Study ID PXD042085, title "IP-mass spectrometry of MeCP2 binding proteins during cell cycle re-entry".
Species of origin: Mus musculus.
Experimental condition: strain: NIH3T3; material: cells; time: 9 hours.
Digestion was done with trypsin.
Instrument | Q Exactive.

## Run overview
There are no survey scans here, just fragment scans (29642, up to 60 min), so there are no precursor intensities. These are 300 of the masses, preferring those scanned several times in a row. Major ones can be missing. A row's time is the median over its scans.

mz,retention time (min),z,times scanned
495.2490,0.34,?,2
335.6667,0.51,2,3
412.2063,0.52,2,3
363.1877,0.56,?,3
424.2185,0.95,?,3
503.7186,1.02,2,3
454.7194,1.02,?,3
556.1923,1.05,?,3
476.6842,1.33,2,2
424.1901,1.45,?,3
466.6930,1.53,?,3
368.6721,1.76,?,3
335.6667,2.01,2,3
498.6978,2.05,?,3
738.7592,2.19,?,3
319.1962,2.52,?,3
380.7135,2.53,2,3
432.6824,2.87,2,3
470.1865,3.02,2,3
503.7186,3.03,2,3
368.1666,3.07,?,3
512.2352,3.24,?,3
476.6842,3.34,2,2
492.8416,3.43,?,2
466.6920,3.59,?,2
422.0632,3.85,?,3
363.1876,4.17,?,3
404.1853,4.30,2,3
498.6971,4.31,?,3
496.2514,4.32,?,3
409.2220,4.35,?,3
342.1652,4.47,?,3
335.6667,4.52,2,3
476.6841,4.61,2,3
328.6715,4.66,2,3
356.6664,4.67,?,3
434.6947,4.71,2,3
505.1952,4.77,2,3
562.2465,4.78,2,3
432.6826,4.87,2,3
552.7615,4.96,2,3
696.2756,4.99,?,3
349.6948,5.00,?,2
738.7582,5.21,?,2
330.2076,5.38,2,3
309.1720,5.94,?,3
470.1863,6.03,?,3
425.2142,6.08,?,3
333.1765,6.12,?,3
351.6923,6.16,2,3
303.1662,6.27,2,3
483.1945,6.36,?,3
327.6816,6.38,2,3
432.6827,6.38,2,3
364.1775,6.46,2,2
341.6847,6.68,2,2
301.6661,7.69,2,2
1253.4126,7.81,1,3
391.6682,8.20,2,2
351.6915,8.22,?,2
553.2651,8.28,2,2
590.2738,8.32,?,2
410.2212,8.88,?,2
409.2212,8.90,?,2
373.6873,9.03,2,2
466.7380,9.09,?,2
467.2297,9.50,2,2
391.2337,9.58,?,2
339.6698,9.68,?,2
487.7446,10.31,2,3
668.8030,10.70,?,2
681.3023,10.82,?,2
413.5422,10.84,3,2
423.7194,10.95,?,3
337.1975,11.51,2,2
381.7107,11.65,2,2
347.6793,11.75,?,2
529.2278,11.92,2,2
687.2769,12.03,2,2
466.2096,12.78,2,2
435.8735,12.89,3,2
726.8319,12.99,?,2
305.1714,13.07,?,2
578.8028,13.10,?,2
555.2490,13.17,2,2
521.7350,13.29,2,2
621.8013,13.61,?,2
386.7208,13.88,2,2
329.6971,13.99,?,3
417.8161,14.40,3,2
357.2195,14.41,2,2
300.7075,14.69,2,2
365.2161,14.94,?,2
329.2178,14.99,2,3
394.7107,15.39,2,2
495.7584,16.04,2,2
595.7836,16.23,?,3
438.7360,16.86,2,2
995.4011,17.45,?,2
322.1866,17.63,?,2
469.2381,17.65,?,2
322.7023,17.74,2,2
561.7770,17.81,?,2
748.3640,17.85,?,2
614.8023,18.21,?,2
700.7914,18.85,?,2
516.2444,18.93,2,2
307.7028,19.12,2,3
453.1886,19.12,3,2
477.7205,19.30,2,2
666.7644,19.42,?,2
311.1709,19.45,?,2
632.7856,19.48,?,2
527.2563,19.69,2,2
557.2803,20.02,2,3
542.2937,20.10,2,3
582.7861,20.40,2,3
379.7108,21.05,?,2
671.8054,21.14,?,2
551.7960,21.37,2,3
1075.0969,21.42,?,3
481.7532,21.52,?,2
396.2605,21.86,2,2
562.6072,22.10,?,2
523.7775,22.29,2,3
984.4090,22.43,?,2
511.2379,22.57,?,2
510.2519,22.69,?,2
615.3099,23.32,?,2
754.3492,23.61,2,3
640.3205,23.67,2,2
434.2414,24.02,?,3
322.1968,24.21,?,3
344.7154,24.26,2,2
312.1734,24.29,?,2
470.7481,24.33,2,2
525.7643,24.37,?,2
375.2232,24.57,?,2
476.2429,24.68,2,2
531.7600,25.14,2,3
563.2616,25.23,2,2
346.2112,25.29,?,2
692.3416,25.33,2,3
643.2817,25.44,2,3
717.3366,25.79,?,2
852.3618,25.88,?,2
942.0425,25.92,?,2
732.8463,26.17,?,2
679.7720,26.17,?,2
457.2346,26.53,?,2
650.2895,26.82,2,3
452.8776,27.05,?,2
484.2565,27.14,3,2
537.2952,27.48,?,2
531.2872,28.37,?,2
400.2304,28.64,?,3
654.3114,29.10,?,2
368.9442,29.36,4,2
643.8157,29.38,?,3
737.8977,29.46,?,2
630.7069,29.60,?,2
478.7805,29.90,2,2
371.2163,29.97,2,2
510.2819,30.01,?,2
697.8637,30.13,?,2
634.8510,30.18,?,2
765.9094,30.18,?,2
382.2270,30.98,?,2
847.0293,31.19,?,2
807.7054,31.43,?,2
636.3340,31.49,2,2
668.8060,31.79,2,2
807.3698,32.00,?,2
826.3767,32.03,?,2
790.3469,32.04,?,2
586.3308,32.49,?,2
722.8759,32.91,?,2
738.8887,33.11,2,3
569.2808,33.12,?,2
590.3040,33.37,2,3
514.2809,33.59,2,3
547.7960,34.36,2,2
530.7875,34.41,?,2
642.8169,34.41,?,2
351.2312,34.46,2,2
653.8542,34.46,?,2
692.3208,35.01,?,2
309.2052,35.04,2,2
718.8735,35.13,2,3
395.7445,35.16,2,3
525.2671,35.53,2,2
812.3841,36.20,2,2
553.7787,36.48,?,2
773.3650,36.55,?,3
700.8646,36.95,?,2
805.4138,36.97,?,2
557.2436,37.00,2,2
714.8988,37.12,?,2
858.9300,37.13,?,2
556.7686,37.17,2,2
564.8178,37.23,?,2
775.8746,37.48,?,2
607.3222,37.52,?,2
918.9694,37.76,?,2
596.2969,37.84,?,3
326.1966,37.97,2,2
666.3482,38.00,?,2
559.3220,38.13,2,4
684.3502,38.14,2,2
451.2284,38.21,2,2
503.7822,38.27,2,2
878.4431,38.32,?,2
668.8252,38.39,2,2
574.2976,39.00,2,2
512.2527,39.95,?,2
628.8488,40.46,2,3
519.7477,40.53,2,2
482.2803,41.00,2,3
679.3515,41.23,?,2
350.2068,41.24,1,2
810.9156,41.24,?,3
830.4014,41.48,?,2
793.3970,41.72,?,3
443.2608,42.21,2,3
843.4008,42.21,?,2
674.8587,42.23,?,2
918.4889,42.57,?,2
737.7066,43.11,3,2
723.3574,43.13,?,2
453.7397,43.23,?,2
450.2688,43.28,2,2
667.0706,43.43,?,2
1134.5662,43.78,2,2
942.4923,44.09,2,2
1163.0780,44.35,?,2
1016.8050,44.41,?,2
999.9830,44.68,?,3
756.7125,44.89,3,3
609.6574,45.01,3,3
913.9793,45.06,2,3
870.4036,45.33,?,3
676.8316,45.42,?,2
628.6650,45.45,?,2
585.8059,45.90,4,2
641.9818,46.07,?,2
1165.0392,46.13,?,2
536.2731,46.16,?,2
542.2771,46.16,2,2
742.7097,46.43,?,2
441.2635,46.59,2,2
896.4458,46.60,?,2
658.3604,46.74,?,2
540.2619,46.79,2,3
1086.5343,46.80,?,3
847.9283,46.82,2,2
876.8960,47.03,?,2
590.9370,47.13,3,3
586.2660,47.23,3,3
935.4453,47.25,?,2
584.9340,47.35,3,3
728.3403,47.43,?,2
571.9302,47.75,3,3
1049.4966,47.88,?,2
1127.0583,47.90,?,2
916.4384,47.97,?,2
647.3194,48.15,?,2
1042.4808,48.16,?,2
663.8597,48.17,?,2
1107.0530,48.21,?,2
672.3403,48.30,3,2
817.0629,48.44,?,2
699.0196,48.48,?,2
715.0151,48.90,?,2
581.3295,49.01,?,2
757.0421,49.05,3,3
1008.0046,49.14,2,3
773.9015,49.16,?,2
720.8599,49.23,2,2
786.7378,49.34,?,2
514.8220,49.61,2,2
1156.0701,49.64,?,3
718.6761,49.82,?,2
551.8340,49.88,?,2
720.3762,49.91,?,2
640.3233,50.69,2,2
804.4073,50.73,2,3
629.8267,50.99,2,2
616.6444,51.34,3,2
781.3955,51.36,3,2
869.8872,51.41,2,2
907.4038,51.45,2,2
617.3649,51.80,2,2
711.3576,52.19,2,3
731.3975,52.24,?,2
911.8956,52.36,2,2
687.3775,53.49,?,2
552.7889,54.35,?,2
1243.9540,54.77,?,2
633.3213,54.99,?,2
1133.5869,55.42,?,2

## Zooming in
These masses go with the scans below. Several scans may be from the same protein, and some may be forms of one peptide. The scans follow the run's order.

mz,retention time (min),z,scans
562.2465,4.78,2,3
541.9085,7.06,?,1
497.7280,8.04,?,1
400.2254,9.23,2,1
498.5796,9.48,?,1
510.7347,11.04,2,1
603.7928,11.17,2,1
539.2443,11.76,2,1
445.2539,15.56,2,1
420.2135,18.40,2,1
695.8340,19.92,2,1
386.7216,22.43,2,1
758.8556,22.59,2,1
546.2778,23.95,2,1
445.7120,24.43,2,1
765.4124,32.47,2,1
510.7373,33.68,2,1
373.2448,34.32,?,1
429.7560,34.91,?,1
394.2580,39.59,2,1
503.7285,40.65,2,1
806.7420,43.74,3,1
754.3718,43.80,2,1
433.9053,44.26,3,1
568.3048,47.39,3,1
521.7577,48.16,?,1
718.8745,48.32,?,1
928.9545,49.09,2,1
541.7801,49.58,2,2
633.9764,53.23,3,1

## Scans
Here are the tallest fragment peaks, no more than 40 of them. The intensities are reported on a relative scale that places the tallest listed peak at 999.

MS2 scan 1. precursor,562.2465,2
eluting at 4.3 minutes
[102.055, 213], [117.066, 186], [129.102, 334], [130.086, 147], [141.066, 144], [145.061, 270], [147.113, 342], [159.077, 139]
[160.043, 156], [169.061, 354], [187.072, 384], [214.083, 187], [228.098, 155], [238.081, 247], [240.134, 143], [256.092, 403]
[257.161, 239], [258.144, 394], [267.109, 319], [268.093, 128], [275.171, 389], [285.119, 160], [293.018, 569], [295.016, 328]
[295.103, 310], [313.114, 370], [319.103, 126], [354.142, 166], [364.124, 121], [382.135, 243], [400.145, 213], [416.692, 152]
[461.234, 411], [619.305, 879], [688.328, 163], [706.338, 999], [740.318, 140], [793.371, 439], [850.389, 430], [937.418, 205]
Sequences that fit:
  EGSGSSGTGEQK (99%)
Protein: Stress-70 protein, mitochondrial (Hspa9, P38647)
Marked peaks: 706.338 [y7], 619.305 [y6], 793.371 [y8], 850.389 [y9], 461.234 [y4], 256.092 [b3-H2O], 258.144 [y2-NH3], 275.171 [y2], 187.072 [b2], 313.114 [b4-H2O], 169.061 [b2-H2O], 147.113 [y1], 129.102 [y1-H2O], 145.061 [internal GS], 257.161 [y2-H2O], 102.055 [a1], 400.145 [b5-H2O], 937.418 [y10], 117.066 [internal GS-CO], 688.328 [y7-H2O], 416.692 [y9-H2O²⁺], 130.086 [y1-NH3], 159.077 [a2]

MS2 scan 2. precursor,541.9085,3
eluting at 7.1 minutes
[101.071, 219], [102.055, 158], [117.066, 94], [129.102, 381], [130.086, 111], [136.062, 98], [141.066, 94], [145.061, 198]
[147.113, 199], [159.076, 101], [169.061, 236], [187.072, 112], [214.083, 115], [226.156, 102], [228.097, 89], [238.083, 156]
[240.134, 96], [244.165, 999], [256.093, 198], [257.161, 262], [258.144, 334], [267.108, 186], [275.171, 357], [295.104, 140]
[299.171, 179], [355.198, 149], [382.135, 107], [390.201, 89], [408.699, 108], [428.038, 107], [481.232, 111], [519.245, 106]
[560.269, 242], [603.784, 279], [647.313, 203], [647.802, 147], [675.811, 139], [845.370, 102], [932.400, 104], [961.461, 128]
Compared with scan 1, the neutral mass is about 500.23 Da heavier. The peaks in common include scan 1's b2, y1 and y2. Moved by the same mass: scan 1's y4 to 961.461 (y8 here).
Sequences that fit:
  EGSGSSGTGEQKEDQK (99%)
Protein: Stress-70 protein, mitochondrial (Hspa9, P38647)
Marked peaks: 129.102 [y1-H2O], 275.171 [y2], 258.144 [y2-NH3], 603.784 [y11²⁺], 257.161 [y2-H2O], 560.269 [y10²⁺], 169.061 [b2-H2O], 101.071 [Imm-Q], 147.113 [y1], 256.093 [b3-H2O], 102.055 [a1], 675.811 [y13²⁺], 961.461 [y8], 187.072 [b2], 130.086 [y1-NH3], 481.232 [y8²⁺], 519.245 [y4], 159.076 [a2], 390.201 [y3]

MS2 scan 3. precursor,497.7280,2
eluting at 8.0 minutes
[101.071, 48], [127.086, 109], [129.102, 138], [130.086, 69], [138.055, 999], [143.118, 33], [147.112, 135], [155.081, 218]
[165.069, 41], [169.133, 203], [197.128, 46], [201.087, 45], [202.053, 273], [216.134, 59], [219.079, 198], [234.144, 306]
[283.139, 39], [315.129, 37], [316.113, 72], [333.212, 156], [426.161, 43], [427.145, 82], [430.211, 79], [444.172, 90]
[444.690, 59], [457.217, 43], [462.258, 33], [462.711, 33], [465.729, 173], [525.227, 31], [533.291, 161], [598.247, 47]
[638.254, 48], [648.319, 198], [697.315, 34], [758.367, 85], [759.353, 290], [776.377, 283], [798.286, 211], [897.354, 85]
Sequences that fit:
  AM(+15.99)QDAEVSK (99%)
Protein: Stress-70 protein, mitochondrial (Hspa9, P38647)
Marked peaks: 234.144 [y2], 759.353 [y7-NH3], 776.377 [y7], 155.081 [b2-CH4SO], 648.319 [y6], 219.079 [b2], 465.729 [precursor-CH4SO²⁺], 533.291 [y5], 333.212 [y3], 129.102 [y1-H2O], 147.112 [y1], 444.172 [internal QDAE], 758.367 [y7-H2O], 316.113 [internal DAE], 130.086 [y1-NH3], 216.134 [y2-H2O], 101.071 [Imm-Q], 598.247 [b6-CH4SO], 283.139 [b3-CH4SO], 315.129 [internal QDA], 697.315 [b7-CH4SO], 462.258 [y4]

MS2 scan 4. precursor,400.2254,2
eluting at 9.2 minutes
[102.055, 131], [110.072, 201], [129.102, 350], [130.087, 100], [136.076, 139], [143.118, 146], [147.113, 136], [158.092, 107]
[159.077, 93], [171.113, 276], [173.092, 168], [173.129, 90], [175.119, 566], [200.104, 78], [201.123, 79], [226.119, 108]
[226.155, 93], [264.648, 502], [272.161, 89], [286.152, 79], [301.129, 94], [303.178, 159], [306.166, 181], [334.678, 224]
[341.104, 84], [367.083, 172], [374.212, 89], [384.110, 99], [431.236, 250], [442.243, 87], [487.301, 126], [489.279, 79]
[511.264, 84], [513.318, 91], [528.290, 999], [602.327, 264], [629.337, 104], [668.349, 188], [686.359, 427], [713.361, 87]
Sequences that fit:
  LGTPQQR (99%)
Protein: Galactocerebrosidase (Galc, P54818)
Marked peaks: 528.290 [y4], 175.119 [y1], 264.648 [y4²⁺], 686.359 [y6], 171.113 [b2], 431.236 [y3], 334.678 [y6-H2O²⁺], 668.349 [y6-H2O], 306.166 [y5-H2O²⁺], 303.178 [y2], 143.118 [a2], 226.119 [internal PQ], 158.092 [y1-NH3], 629.337 [y5], 159.077 [internal GT], 272.161 [b3], 511.264 [y4-NH3], 286.152 [y2-NH3]

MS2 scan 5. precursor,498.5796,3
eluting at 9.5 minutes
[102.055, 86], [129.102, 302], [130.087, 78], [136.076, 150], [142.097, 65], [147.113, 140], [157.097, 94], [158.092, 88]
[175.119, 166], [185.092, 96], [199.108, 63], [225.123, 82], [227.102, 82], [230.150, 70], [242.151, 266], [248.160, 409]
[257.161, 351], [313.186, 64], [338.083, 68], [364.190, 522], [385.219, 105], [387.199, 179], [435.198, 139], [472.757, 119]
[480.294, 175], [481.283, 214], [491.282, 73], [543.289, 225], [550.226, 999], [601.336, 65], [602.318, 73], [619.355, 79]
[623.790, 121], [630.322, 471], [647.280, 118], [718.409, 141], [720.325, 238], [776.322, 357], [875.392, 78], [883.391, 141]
Sequences that fit:
  RYDDPEVQKDTK (99%)
Protein: Stress-70 protein, mitochondrial (Hspa9, P38647)
Marked peaks: 550.226 [b4], 248.160 [y2], 776.322 [b6], 257.161 [internal QK], 129.102 [y1-H2O], 136.076 [Imm-Y], 718.409 [y6], 147.113 [y1], 435.198 [b3], 623.790 [b10²⁺], 472.757 [y8²⁺], 647.280 [b5], 102.055 [Imm-E], 227.102 [internal PE], 875.392 [b7], 130.087 [y1-NH3], 491.282 [y4], 602.318 [y5-NH3], 230.150 [y2-H2O], 601.336 [y5-H2O], 199.108 [internal PE-CO]

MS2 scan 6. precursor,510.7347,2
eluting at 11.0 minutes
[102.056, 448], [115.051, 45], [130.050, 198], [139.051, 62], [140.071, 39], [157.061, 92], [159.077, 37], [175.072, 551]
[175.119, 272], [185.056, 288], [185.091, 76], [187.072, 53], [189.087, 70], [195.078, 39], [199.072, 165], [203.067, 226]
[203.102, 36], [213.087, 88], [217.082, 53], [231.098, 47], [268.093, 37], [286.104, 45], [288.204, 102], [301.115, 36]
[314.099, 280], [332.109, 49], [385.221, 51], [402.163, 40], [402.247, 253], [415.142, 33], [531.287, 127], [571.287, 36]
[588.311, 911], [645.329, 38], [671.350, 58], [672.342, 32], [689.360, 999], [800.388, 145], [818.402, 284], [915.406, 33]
Sequences that fit:
  DSETGENIR (99%)
Protein: Stress-70 protein, mitochondrial (Hspa9, P38647)
Marked peaks: 689.360 [y6], 588.311 [y5], 175.072 [a2], 102.056 [Imm-E], 185.056 [b2-H2O], 818.402 [y7], 314.099 [b3-H2O], 175.119 [y1], 402.247 [y3], 203.067 [b2], 199.072 [internal SE-H2O], 800.388 [y7-H2O], 531.287 [y4], 288.204 [y2], 213.087 [internal ET-H2O], 189.087 [internal SE-CO], 671.350 [y6-H2O], 187.072 [internal GE], 217.082 [internal SE], 385.221 [y3-NH3], 332.109 [b3], 231.098 [internal ET], 402.163 [internal TGEN], 159.077 [internal TG], 203.102 [internal ET-CO], 571.287 [y5-NH3], 301.115 [internal GEN], 415.142 [b4-H2O]

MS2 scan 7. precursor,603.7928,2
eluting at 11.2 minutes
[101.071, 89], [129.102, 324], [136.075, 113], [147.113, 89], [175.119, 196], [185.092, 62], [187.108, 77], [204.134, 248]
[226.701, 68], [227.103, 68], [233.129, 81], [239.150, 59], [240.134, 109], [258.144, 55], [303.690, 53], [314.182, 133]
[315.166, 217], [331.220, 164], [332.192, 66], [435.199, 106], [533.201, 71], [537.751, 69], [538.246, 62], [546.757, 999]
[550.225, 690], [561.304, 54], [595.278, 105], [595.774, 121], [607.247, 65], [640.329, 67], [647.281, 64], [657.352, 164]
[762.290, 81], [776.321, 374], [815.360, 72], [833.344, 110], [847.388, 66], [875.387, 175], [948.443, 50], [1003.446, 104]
Sequences that fit: none found

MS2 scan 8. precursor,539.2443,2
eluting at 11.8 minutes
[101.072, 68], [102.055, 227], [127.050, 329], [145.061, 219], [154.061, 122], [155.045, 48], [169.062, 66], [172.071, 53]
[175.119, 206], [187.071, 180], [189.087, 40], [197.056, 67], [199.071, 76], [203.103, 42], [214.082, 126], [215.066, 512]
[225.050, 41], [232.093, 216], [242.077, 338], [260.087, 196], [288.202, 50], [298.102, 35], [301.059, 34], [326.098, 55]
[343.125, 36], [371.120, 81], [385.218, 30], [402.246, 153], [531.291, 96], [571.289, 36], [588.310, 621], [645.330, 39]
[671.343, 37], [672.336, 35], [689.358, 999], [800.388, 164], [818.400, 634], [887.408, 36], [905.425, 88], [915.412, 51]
Compared with scan 6, the neutral mass is about 57.02 Da heavier. The peaks in common include scan 6's y1, y2, y3, y4, y5, y6 and y7. Shifted by that mass: that scan's b2 to 260.087.
Sequences that fit:
  (+57.02)-DSETGENIR (75%)
  D(+57.02)SETGENIR (15%)
Protein: Stress-70 protein, mitochondrial (Hspa9, P38647)
Marked peaks under the best match: 689.358 [y6], 818.400 [y7], 588.310 [y5], 242.077 [b2-H2O], 102.055 [Imm-E], 145.061 [a1], 232.093 [a2], 175.119 [y1], 260.087 [b2], 187.071 [internal GE], 800.388 [y7-H2O], 402.246 [y3], 531.291 [y4], 905.425 [y8], 371.120 [b3-H2O], 169.062 [internal GE-H2O], 288.202 [y2], 671.343 [y6-H2O], 571.289 [y5-NH3], 672.336 [y6-NH3], 385.218 [y3-NH3]

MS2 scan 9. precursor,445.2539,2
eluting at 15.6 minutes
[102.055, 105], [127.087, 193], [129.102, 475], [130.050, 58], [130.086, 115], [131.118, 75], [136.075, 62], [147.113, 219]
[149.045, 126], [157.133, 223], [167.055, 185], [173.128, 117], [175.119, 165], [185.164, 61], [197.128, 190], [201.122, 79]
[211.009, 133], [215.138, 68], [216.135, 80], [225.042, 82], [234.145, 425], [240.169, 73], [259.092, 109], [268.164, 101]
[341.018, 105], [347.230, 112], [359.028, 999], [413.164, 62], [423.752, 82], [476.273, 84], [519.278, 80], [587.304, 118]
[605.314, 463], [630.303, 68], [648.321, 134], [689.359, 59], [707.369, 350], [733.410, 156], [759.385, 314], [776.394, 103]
Sequences that fit:
  (+43.01)-LKEEISK (90%)
Protein: Stress-70 protein, mitochondrial (Hspa9, P38647)
Marked peaks: 129.102 [a1], 605.314 [y5], 234.145 [y2], 147.113 [y1], 733.410 [y6], 587.304 [y5-H2O], 130.086 [y1-NH3], 347.230 [y3], 102.055 [Imm-E], 268.164 [b2-NH3], 476.273 [y4], 216.135 [y2-H2O]

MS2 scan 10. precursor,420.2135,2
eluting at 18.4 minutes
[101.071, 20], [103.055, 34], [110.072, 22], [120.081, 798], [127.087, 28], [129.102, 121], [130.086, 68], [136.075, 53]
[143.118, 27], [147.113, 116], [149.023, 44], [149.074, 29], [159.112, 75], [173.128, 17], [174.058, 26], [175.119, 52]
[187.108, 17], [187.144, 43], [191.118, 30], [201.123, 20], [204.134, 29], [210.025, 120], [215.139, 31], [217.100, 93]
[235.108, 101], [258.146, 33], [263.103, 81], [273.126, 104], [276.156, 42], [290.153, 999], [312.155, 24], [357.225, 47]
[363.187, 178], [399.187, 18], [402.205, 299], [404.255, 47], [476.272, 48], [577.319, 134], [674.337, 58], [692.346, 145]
Sequences that fit:
  FDTISEK (90%)
Protein: Antithrombin-III (SERPINC1, P41361, Bos taurus), a common contaminant
Marked peaks: 120.081 [Imm-F], 363.187 [y3], 692.346 [y6], 577.319 [y5], 129.102 [y1-H2O], 147.113 [y1], 235.108 [a2], 263.103 [b2], 130.086 [y1-NH3], 674.337 [y6-H2O], 476.272 [y4], 187.144 [internal TI-CO], 276.156 [y2], 258.146 [y2-H2O], 215.139 [internal TI], 201.123 [internal IS], 173.128 [internal IS-CO]

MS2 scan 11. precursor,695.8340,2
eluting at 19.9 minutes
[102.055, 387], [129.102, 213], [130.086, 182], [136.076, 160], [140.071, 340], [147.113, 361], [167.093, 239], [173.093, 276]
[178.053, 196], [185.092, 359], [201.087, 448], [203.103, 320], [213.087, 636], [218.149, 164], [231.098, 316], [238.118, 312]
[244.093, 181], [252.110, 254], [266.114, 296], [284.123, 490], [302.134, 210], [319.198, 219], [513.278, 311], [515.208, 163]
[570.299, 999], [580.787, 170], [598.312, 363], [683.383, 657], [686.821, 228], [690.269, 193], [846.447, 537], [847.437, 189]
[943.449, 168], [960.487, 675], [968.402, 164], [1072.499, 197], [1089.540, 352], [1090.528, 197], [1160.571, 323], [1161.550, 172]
Sequences that fit:
  ETAENYLGH(+57.02)TAK (90%)
Protein: Stress-70 protein, mitochondrial (Hspa9, P38647)
Marked peaks: 570.299 [y5], 960.487 [y8], 683.383 [y6], 213.087 [b2-H2O], 846.447 [y7], 284.123 [b3-H2O], 201.087 [internal AE], 102.055 [a1], 147.113 [y1], 1089.540 [y9], 1160.571 [y10], 203.103 [a2], 231.098 [b2], 513.278 [y4], 173.093 [internal TA], 252.110 [internal GH(+57.02)], 686.821 [precursor-H2O²⁺], 319.198 [y3], 129.102 [y1-H2O], 302.134 [b3], 1072.499 [y9-NH3], 690.269 [b6-H2O], 130.086 [y1-NH3], 244.093 [internal EN], 580.787 [y10²⁺], 218.149 [y2], 136.076 [Imm-Y]

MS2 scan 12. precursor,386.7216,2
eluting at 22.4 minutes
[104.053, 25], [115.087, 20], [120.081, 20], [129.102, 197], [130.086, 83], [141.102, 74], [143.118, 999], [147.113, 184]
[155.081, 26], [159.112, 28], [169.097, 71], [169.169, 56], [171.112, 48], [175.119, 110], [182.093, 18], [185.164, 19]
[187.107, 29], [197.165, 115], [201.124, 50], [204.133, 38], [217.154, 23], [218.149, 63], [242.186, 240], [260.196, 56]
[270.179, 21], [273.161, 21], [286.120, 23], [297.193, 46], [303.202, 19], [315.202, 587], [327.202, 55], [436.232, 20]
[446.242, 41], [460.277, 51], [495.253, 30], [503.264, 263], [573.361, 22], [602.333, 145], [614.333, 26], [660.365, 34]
Sequences that fit:
  (+57.02)-LVGMPAK (90%)
Protein: Stress-70 protein, mitochondrial (Hspa9, P38647)
Marked peaks: 143.118 [a1], 315.202 [y3], 503.264 [y5], 242.186 [a2], 129.102 [y1-H2O], 147.113 [y1], 602.333 [y6], 130.086 [y1-NH3], 141.102 [internal PA-CO], 169.097 [internal PA], 218.149 [y2], 327.202 [b3], 201.124 [y2-NH3], 171.112 [b1], 297.193 [y3-H2O], 446.242 [y4], 104.053 [Imm-M], 286.120 [internal GMP], 270.179 [b2]

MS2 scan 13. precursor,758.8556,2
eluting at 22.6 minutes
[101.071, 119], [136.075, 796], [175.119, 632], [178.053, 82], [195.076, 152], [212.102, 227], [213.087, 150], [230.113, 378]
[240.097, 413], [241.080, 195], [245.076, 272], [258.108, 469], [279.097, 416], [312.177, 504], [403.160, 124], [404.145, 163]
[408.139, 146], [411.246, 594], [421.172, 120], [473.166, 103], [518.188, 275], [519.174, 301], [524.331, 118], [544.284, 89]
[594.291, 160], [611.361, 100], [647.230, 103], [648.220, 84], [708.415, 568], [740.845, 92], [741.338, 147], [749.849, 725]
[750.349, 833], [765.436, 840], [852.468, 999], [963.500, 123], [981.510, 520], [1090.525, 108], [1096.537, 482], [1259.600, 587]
Sequences that fit:
  QEYDESGPSIVHR (99%)
Protein: Actin, cytoplasmic 2 (Actg1, P63260) (or a close relative)
Marked peaks: 852.468 [y8], 765.436 [y7], 750.349 [precursor-H2O²⁺+i], 136.075 [Imm-Y], 749.849 [precursor-H2O²⁺], 175.119 [y1], 411.246 [y3], 1259.600 [y11], 708.415 [y6], 981.510 [y9], 312.177 [y2], 1096.537 [y10], 258.108 [b2], 279.097 [internal YD], 240.097 [b2-H2O], 230.113 [a2], 519.174 [b4-NH3], 518.188 [b4-H2O], 245.076 [internal DE], 241.080 [b2-NH3], 404.145 [b3-NH3], 408.139 [internal EYD], 403.160 [b3-H2O], 963.500 [y9-H2O], 421.172 [b3], 101.071 [a1], 524.331 [y4], 647.230 [b5-H2O], 611.361 [y5], 648.220 [b5-NH3]

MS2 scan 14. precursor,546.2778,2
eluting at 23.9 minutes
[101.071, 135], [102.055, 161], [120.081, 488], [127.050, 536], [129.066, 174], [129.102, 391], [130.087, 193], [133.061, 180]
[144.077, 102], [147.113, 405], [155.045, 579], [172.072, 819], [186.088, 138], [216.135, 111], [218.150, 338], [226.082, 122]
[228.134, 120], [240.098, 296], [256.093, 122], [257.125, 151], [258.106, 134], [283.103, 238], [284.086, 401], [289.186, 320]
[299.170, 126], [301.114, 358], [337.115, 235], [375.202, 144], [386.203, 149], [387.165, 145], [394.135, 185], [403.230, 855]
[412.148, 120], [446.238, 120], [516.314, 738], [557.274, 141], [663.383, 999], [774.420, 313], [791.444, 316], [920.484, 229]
Sequences that fit: no confident match

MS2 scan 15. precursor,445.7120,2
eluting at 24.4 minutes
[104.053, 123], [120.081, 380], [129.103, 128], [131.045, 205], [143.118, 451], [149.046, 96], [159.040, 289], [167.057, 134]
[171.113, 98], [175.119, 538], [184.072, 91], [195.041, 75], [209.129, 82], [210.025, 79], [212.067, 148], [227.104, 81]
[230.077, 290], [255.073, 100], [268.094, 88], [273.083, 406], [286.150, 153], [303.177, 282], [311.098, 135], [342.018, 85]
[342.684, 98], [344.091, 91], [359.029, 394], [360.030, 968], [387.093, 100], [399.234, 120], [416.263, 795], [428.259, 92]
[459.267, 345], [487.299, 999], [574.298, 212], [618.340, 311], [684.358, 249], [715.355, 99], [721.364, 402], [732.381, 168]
Sequences that fit:
  (+43.01)-DNMALQR (90%)
Protein: Stress-70 protein, mitochondrial (Hspa9, P38647)
Marked peaks: 487.299 [y4], 416.263 [y3], 175.119 [y1], 273.083 [b2], 618.340 [y5], 159.040 [b1], 303.177 [y2], 131.045 [a1], 732.381 [y6], 286.150 [y2-NH3], 104.053 [Imm-M], 399.234 [y3-NH3], 255.073 [b2-H2O], 715.355 [y6-NH3]

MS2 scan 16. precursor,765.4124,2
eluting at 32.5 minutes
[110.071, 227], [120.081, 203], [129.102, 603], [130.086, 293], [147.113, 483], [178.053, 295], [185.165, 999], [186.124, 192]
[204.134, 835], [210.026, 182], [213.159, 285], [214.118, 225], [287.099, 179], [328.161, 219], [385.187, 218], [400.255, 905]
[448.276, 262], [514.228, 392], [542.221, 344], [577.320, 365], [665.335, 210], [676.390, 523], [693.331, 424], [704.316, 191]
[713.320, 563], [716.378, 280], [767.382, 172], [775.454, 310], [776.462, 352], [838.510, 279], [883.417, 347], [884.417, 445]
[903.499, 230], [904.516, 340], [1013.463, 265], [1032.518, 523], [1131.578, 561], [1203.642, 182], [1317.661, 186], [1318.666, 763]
Sequences that fit:
  VLN(+0.98)GNQQVVETSLK (45%)
  VLNGN(+0.98)QQVVETSLK (35%)
  VLNGNQ(+0.98)QVVETSLK (15%)
Protein: FMR1-interacting protein NUFIP2 (Nufip2, Q5F2E7)
Marked peaks under the best match: 185.165 [a2], 129.102 [y1-H2O], 676.390 [y6], 147.113 [y1], 577.320 [y5], 775.454 [y7], 130.086 [y1-NH3], 213.159 [b2], 448.276 [y4], 1317.661 [y12], 287.099 [internal N(+0.98)GN]

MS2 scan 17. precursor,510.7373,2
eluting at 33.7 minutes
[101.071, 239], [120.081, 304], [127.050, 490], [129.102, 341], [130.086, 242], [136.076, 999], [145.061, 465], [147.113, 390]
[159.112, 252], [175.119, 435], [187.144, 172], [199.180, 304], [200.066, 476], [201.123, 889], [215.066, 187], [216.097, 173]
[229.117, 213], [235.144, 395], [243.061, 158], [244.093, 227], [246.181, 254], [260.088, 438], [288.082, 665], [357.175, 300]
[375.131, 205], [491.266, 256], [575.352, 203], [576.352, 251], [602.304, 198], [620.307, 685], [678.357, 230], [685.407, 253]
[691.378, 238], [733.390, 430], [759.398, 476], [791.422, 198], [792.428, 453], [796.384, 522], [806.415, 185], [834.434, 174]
Sequences that fit:
  (+57.02)-DDIENMVK (50%)
  DD(+57.02)IENMVK (10%)
  D(+57.02)DIENMVK (10%)
  something unlisted (30%)
Protein: Stress-70 protein, mitochondrial (Hspa9, P38647), if the peptide is right
Marked peaks under the best match: 620.307 [y5], 288.082 [b2], 145.061 [a1], 260.088 [a2], 733.390 [y6], 147.113 [y1], 129.102 [y1-H2O], 357.175 [internal IEN], 491.266 [y4], 246.181 [y2], 130.086 [y1-NH3], 375.131 [internal ENM]

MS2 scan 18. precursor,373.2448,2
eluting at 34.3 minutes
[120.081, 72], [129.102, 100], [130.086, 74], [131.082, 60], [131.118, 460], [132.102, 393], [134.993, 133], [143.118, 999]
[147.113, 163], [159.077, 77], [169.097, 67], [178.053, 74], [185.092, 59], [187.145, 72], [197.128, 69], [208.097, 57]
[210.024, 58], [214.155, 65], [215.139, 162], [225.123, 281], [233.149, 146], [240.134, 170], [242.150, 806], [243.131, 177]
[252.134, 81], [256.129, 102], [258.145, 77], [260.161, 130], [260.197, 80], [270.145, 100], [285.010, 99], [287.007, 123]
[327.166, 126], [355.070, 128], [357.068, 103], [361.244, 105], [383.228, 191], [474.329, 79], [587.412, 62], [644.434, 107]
Sequences that fit:
  TGILTLK (55%)
  TGLITLK (35%)
Protein: a variant or close relative of Actin, cytoplasmic 2 (Actg1, P63260)
Marked peaks under the best match: 147.113 [y1], 644.434 [y6], 361.244 [y3], 129.102 [y1-H2O], 260.197 [y2], 474.329 [y4], 159.077 [b2], 130.086 [y1-NH3], 587.412 [y5], 131.082 [a2]

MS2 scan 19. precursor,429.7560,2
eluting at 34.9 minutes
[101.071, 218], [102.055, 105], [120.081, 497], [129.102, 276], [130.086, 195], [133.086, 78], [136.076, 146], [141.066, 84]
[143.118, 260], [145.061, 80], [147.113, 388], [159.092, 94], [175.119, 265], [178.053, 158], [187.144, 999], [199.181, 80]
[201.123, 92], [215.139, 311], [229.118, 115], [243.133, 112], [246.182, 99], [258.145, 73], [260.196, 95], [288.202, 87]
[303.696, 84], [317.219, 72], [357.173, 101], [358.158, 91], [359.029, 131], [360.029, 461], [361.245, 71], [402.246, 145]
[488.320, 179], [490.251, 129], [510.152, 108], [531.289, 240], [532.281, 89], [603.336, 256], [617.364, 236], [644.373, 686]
Sequences that fit:
  TLLENLR (95%)
Protein: Unconventional myosin-IXa (Myo9a, Q8C170)
Marked peaks: 187.144 [a2], 644.373 [y5], 215.139 [b2], 175.119 [y1], 531.289 [y4], 402.246 [y3], 102.055 [Imm-E], 288.202 [y2]

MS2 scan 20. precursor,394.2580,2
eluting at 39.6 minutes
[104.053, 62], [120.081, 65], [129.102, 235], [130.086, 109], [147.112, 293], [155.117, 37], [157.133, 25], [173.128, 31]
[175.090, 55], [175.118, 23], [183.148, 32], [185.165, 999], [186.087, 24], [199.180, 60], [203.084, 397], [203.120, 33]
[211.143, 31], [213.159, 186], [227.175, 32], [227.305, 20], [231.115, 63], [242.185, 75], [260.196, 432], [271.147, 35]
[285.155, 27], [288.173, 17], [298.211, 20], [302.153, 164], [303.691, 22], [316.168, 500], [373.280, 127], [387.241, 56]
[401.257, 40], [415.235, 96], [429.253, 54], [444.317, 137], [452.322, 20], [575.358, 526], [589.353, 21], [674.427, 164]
Sequences that fit:
  LVMAIIK (98%)
Marked peaks: 185.165 [a2], 575.358 [y5], 316.168 [internal MAI], 260.196 [y2], 203.084 [internal MA], 147.112 [y1], 129.102 [y1-H2O], 213.159 [b2], 302.153 [internal VMA], 674.427 [y6], 444.317 [y4], 373.280 [y3], 130.086 [y1-NH3], 415.235 [b4], 242.185 [y2-H2O], 231.115 [internal VM], 104.053 [Imm-M], 199.180 [internal II-CO], 387.241 [a4], 175.090 [internal MA-CO], 429.253 [internal MAII], 203.120 [internal VM-CO], 227.175 [internal II], 298.211 [internal AII]

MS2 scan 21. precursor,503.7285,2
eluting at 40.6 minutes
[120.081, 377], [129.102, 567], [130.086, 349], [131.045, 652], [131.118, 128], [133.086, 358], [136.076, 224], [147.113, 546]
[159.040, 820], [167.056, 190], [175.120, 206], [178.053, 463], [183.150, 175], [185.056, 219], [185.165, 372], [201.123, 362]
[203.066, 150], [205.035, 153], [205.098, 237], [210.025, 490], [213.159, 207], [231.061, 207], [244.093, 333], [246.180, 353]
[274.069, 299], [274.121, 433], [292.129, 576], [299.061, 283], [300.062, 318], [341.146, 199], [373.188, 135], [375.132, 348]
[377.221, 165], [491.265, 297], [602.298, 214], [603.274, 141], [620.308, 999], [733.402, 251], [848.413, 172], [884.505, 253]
Sequences that fit:
  (+43.01)-DDIENMVK (90%)
Protein: Stress-70 protein, mitochondrial (Hspa9, P38647)
Marked peaks: 620.308 [y5], 159.040 [b1], 131.045 [a1], 129.102 [y1-H2O], 147.113 [y1], 246.180 [y2], 130.086 [y1-NH3], 375.132 [internal ENM], 274.069 [b2], 491.265 [y4], 602.298 [y5-H2O], 848.413 [y7], 377.221 [y3], 603.274 [y5-NH3]

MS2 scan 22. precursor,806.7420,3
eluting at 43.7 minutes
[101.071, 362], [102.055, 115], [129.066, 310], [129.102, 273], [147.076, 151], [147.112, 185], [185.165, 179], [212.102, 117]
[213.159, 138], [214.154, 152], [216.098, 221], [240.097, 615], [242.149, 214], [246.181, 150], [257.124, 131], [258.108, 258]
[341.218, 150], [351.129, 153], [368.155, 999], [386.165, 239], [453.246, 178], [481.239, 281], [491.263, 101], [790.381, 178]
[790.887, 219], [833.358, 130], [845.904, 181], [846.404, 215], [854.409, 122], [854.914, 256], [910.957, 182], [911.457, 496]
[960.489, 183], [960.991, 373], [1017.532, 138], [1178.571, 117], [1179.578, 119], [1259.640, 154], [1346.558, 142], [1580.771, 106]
Against scan 21, the neutral mass is about 1411.76 Da heavier. Shared peaks include that scan's y1, y2 and y4.
Sequences that fit:
  EQQIVIQSSGGLSKDDIENMVK (90%)
Protein: Stress-70 protein, mitochondrial (Hspa9, P38647)
Marked peaks: 368.155 [b3-H2O], 240.097 [b2-H2O], 960.991 [y18²⁺+i], 101.071 [Imm-Q], 481.239 [b4-H2O], 129.102 [y1-H2O], 258.108 [b2], 386.165 [b3], 216.098 [internal QS], 790.887 [y15²⁺+i], 846.404 [y16-NH3²⁺+i], 242.149 [internal QI], 147.112 [y1], 960.489 [y18²⁺], 910.957 [y17²⁺], 845.904 [y16-NH3²⁺], 185.165 [internal IV-CO], 790.381 [y15²⁺], 214.154 [internal QI-CO], 341.218 [internal QIV], 246.181 [y2], 213.159 [internal IV], 257.124 [internal QQ], 854.409 [y16²⁺], 1179.578 [y10+i], 1178.571 [y10], 102.055 [a1], 491.263 [y4]

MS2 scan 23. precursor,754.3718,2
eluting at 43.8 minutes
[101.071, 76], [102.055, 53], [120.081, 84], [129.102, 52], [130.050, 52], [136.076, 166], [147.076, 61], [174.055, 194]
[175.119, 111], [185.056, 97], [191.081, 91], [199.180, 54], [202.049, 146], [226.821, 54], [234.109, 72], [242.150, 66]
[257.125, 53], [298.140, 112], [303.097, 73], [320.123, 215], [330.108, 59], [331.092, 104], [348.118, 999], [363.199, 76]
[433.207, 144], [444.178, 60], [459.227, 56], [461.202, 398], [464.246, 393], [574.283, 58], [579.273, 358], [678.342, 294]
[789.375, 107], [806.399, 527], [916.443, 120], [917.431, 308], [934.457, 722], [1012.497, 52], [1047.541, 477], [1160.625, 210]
Sequences that fit: not identified

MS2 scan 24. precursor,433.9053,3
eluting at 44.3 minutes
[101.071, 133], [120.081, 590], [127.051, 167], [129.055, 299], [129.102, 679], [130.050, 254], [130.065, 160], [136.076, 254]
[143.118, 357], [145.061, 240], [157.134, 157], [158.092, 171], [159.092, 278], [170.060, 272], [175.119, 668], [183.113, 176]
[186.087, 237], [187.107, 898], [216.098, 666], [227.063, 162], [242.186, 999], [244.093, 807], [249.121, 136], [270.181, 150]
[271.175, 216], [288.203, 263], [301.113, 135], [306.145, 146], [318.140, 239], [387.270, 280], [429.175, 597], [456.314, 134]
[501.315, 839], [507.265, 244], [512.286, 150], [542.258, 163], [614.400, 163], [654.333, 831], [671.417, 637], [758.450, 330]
Sequences that fit:
  (+57.02)-DAGQISGLNVLR (60%)
  D(+57.02)AGQISGLNVLR (10%)
  something unlisted (30%)
Protein: Stress-70 protein, mitochondrial (Hspa9, P38647), if the peptide is right
Marked peaks under the best match: 501.315 [y4], 244.093 [b2], 175.119 [y1], 216.098 [a2], 671.417 [y6], 429.175 [b4], 758.450 [y7], 387.270 [y3], 288.203 [y2], 145.061 [a1], 186.087 [internal GQ], 271.175 [y2-NH3], 158.092 [y1-NH3], 542.258 [b5], 614.400 [y5], 301.113 [b3], 101.071 [Imm-Q]

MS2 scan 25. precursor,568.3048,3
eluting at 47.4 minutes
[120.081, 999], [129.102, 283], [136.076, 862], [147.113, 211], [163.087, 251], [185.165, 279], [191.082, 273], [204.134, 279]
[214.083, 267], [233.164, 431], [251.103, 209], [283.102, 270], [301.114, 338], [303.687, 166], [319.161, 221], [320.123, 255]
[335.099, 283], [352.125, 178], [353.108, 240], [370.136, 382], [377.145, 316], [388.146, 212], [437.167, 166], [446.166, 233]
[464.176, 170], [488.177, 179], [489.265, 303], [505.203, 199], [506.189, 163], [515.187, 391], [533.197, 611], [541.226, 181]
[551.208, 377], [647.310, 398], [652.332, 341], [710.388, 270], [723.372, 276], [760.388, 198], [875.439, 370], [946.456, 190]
Sequences that fit:
  VINEPTAAALAYGLD(+57.02)K (40%)
  something unlisted (60%)
Protein: Stress-70 protein, mitochondrial (Hspa9, P38647), if the peptide is right
Marked peaks: 136.076 [Imm-Y], 652.332 [y5], 489.265 [y4], 129.102 [y1-H2O], 185.165 [a2], 723.372 [y6], 319.161 [y2], 147.113 [y1]

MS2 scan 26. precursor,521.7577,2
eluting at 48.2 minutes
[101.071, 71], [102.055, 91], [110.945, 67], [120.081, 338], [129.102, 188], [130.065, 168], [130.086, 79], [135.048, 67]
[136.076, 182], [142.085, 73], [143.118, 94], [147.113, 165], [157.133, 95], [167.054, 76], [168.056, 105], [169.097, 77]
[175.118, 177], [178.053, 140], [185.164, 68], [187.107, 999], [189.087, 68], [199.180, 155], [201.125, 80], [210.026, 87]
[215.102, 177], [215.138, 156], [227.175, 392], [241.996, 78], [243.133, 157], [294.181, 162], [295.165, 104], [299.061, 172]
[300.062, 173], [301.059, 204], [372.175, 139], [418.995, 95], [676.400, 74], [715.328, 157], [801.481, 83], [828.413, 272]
Sequences that fit:
  DVIEEYFK (75%)
  something unlisted (25%)
Protein: Small ribosomal subunit protein eS12 (Rps12, P63323), if the peptide is right
Marked peaks: 187.107 [a2], 120.081 [Imm-F], 828.413 [y6], 129.102 [y1-H2O], 136.076 [Imm-Y], 215.102 [b2], 147.113 [y1], 294.181 [y2], 243.133 [internal IE], 715.328 [y5], 215.138 [internal IE-CO], 372.175 [internal IEE], 102.055 [Imm-E], 130.086 [y1-NH3]

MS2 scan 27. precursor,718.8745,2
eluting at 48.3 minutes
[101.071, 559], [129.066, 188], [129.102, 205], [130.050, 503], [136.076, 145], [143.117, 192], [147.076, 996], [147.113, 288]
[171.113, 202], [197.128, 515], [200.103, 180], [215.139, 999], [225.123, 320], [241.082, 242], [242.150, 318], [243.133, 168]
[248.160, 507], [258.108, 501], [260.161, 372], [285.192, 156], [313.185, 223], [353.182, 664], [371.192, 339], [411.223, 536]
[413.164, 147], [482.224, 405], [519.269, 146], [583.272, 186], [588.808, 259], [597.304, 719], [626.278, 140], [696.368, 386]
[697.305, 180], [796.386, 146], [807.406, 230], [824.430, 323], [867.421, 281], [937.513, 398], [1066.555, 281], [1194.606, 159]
Sequences that fit:
  EIQELQVWYTK (99%)
Protein: Galactocerebrosidase (Galc, P54818)
Marked peaks: 215.139 [a2], 597.304 [y4], 353.182 [b3-H2O], 101.071 [Imm-Q], 411.223 [y3], 248.160 [y2], 258.108 [internal QE], 482.224 [b4-H2O], 937.513 [y7], 696.368 [y5], 371.192 [b3], 824.430 [y6], 225.123 [b2-H2O], 242.150 [internal IQ], 147.113 [y1], 1066.555 [y8], 588.808 [y9-H2O²⁺], 807.406 [y6-NH3], 129.102 [y1-H2O], 243.133 [b2], 1194.606 [y9], 136.076 [Imm-Y]

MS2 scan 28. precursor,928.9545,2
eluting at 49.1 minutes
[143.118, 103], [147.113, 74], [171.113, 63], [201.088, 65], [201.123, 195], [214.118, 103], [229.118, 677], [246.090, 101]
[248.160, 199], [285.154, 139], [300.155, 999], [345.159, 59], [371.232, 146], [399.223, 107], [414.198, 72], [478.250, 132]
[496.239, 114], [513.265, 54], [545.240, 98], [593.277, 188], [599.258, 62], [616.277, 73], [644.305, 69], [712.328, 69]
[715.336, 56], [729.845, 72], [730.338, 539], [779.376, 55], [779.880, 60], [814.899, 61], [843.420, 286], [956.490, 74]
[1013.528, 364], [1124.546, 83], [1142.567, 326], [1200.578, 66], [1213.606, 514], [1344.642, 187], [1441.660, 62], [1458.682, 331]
Sequences that fit:
  VEAVNMAEGIIHDTETK (99%)
Protein: Stress-70 protein, mitochondrial (Hspa9, P38647)
Marked peaks: 300.155 [b3], 229.118 [b2], 730.338 [y6], 1213.606 [y11], 1013.528 [y9], 1458.682 [y13], 1142.567 [y10], 843.420 [y7], 248.160 [y2], 201.123 [a2], 593.277 [y5], 1344.642 [y12], 285.154 [internal AVN], 478.250 [y4], 496.239 [b5-NH3], 399.223 [b4], 143.118 [internal AV-CO], 214.118 [internal VN], 246.090 [internal NM], 1124.546 [y10-H2O], 147.113 [y1], 729.845 [y13²⁺], 414.198 [internal EAVN], 712.328 [y6-H2O], 644.305 [b6], 201.088 [internal EA], 171.113 [internal AV], 1441.660 [y13-NH3], 814.899 [y15²⁺], 779.880 [y14²⁺+i], 345.159 [internal VNM], 715.336 [b7], 779.376 [y14²⁺], 513.265 [b5]

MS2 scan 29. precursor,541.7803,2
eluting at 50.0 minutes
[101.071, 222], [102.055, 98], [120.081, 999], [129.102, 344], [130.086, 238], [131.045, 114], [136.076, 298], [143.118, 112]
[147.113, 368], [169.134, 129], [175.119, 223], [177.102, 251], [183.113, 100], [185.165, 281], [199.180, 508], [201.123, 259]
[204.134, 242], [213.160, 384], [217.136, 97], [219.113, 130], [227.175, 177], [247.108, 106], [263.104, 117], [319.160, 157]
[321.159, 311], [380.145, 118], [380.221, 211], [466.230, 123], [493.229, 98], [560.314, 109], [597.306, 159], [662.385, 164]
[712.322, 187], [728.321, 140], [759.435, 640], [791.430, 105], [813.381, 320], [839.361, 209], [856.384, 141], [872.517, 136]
Sequences that fit: unidentified

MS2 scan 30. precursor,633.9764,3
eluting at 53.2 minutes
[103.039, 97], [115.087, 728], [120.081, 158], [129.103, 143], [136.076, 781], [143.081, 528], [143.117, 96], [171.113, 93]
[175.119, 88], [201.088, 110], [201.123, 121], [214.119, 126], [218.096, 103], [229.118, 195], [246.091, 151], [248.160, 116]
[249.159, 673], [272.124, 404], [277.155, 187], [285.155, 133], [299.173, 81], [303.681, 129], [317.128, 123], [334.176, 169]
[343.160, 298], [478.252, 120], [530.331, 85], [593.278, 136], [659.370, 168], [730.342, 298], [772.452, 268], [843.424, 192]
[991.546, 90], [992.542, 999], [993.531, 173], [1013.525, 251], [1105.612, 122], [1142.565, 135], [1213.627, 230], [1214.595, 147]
Relative to scan 28, this peptide measures about 43.01 Da heavier. The peaks in common include scan 28's y2, y4, y5, y6, y7, y9 and y10. Shifted by that mass: scan 28's b2 to 272.124, b3 to 343.160.
Sequences that fit:
  (+43.01)-VEAVNMAEGIIHDTETK (85%)
  something unlisted (15%)
Protein: Stress-70 protein, mitochondrial (Hspa9, P38647)
Marked peaks: 115.087 [a1], 143.081 [b1], 272.124 [b2], 343.160 [b3], 730.342 [y6], 1013.525 [y9], 843.424 [y7], 129.103 [y1-H2O], 593.278 [y5], 1142.565 [y10], 285.155 [internal AVN], 317.128 [internal NMA], 478.252 [y4], 248.160 [y2]

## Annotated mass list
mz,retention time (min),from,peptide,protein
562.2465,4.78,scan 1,EGSGSSGTGEQK,Hspa9
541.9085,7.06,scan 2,EGSGSSGTGEQKEDQK,Hspa9
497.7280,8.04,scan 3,AM(+15.99)QDAEVSK,Hspa9
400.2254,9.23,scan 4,LGTPQQR,Galc
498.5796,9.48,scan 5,RYDDPEVQKDTK,Hspa9
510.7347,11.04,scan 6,DSETGENIR,Hspa9
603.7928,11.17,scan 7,unknown,-
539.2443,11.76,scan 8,(+57.02)-DSETGENIR (site uncertain),Hspa9
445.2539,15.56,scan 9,(+43.01)-LKEEISK,Hspa9
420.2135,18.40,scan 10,FDTISEK,"SERPINC1 of Bos taurus, a contaminant"
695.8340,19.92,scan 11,ETAENYLGH(+57.02)TAK,Hspa9
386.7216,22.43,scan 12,(+57.02)-LVGMPAK,Hspa9
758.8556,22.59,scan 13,QEYDESGPSIVHR,Actg1 (or a close relative)
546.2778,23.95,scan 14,unknown,-
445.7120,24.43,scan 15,(+43.01)-DNMALQR,Hspa9
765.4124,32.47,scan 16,VLN(+0.98)GNQQVVETSLK (site uncertain),Nufip2
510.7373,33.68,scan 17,(+57.02)-DDIENMVK (uncertain),"Hspa9, if the peptide is right"
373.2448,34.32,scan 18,TGILTLK (I or L uncertain),a variant or close relative of Actg1
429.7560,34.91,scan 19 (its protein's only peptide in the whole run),TLLENLR,Myo9a (rests on one peptide)
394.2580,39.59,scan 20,LVMAIIK,-
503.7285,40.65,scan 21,(+43.01)-DDIENMVK,Hspa9
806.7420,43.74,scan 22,EQQIVIQSSGGLSKDDIENMVK,Hspa9
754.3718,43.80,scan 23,unknown,-
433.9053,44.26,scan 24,(+57.02)-DAGQISGLNVLR (uncertain),"Hspa9, if the peptide is right"
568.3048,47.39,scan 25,VINEPTAAALAYGLD(+57.02)K (only a guess),"Hspa9, if the peptide is right"
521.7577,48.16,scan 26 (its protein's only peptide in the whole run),DVIEEYFK (uncertain),"Rps12, if the peptide is right (rests on one peptide)"
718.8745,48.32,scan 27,EIQELQVWYTK,Galc
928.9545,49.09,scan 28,VEAVNMAEGIIHDTETK,Hspa9
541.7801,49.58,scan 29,unknown,-
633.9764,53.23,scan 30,(+43.01)-VEAVNMAEGIIHDTETK,Hspa9

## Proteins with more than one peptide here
- Scans 1, 2, 3, 5, 6, 8, 9, 11, 12, 15, 21, 22, 28 and 30: 12 peptides of Stress-70 protein, mitochondrial (Hspa9, P38647). These scans cover residues 100-106, 127-138, 176-187, 301-307, 369-377, 542-563, 579-595, 611-617, 626-634 and 660-675 of its 679 residues. Scans 17, 24 and 25 may belong here too.
- Scans 4 and 27: 2 peptides of Galactocerebrosidase (Galc, P54818). These scans cover residues 419-436 of its 684 residues.
- Scans 13 and 18: 2 peptides of Actin, cytoplasmic 2 (Actg1, P63260) or of its close relatives.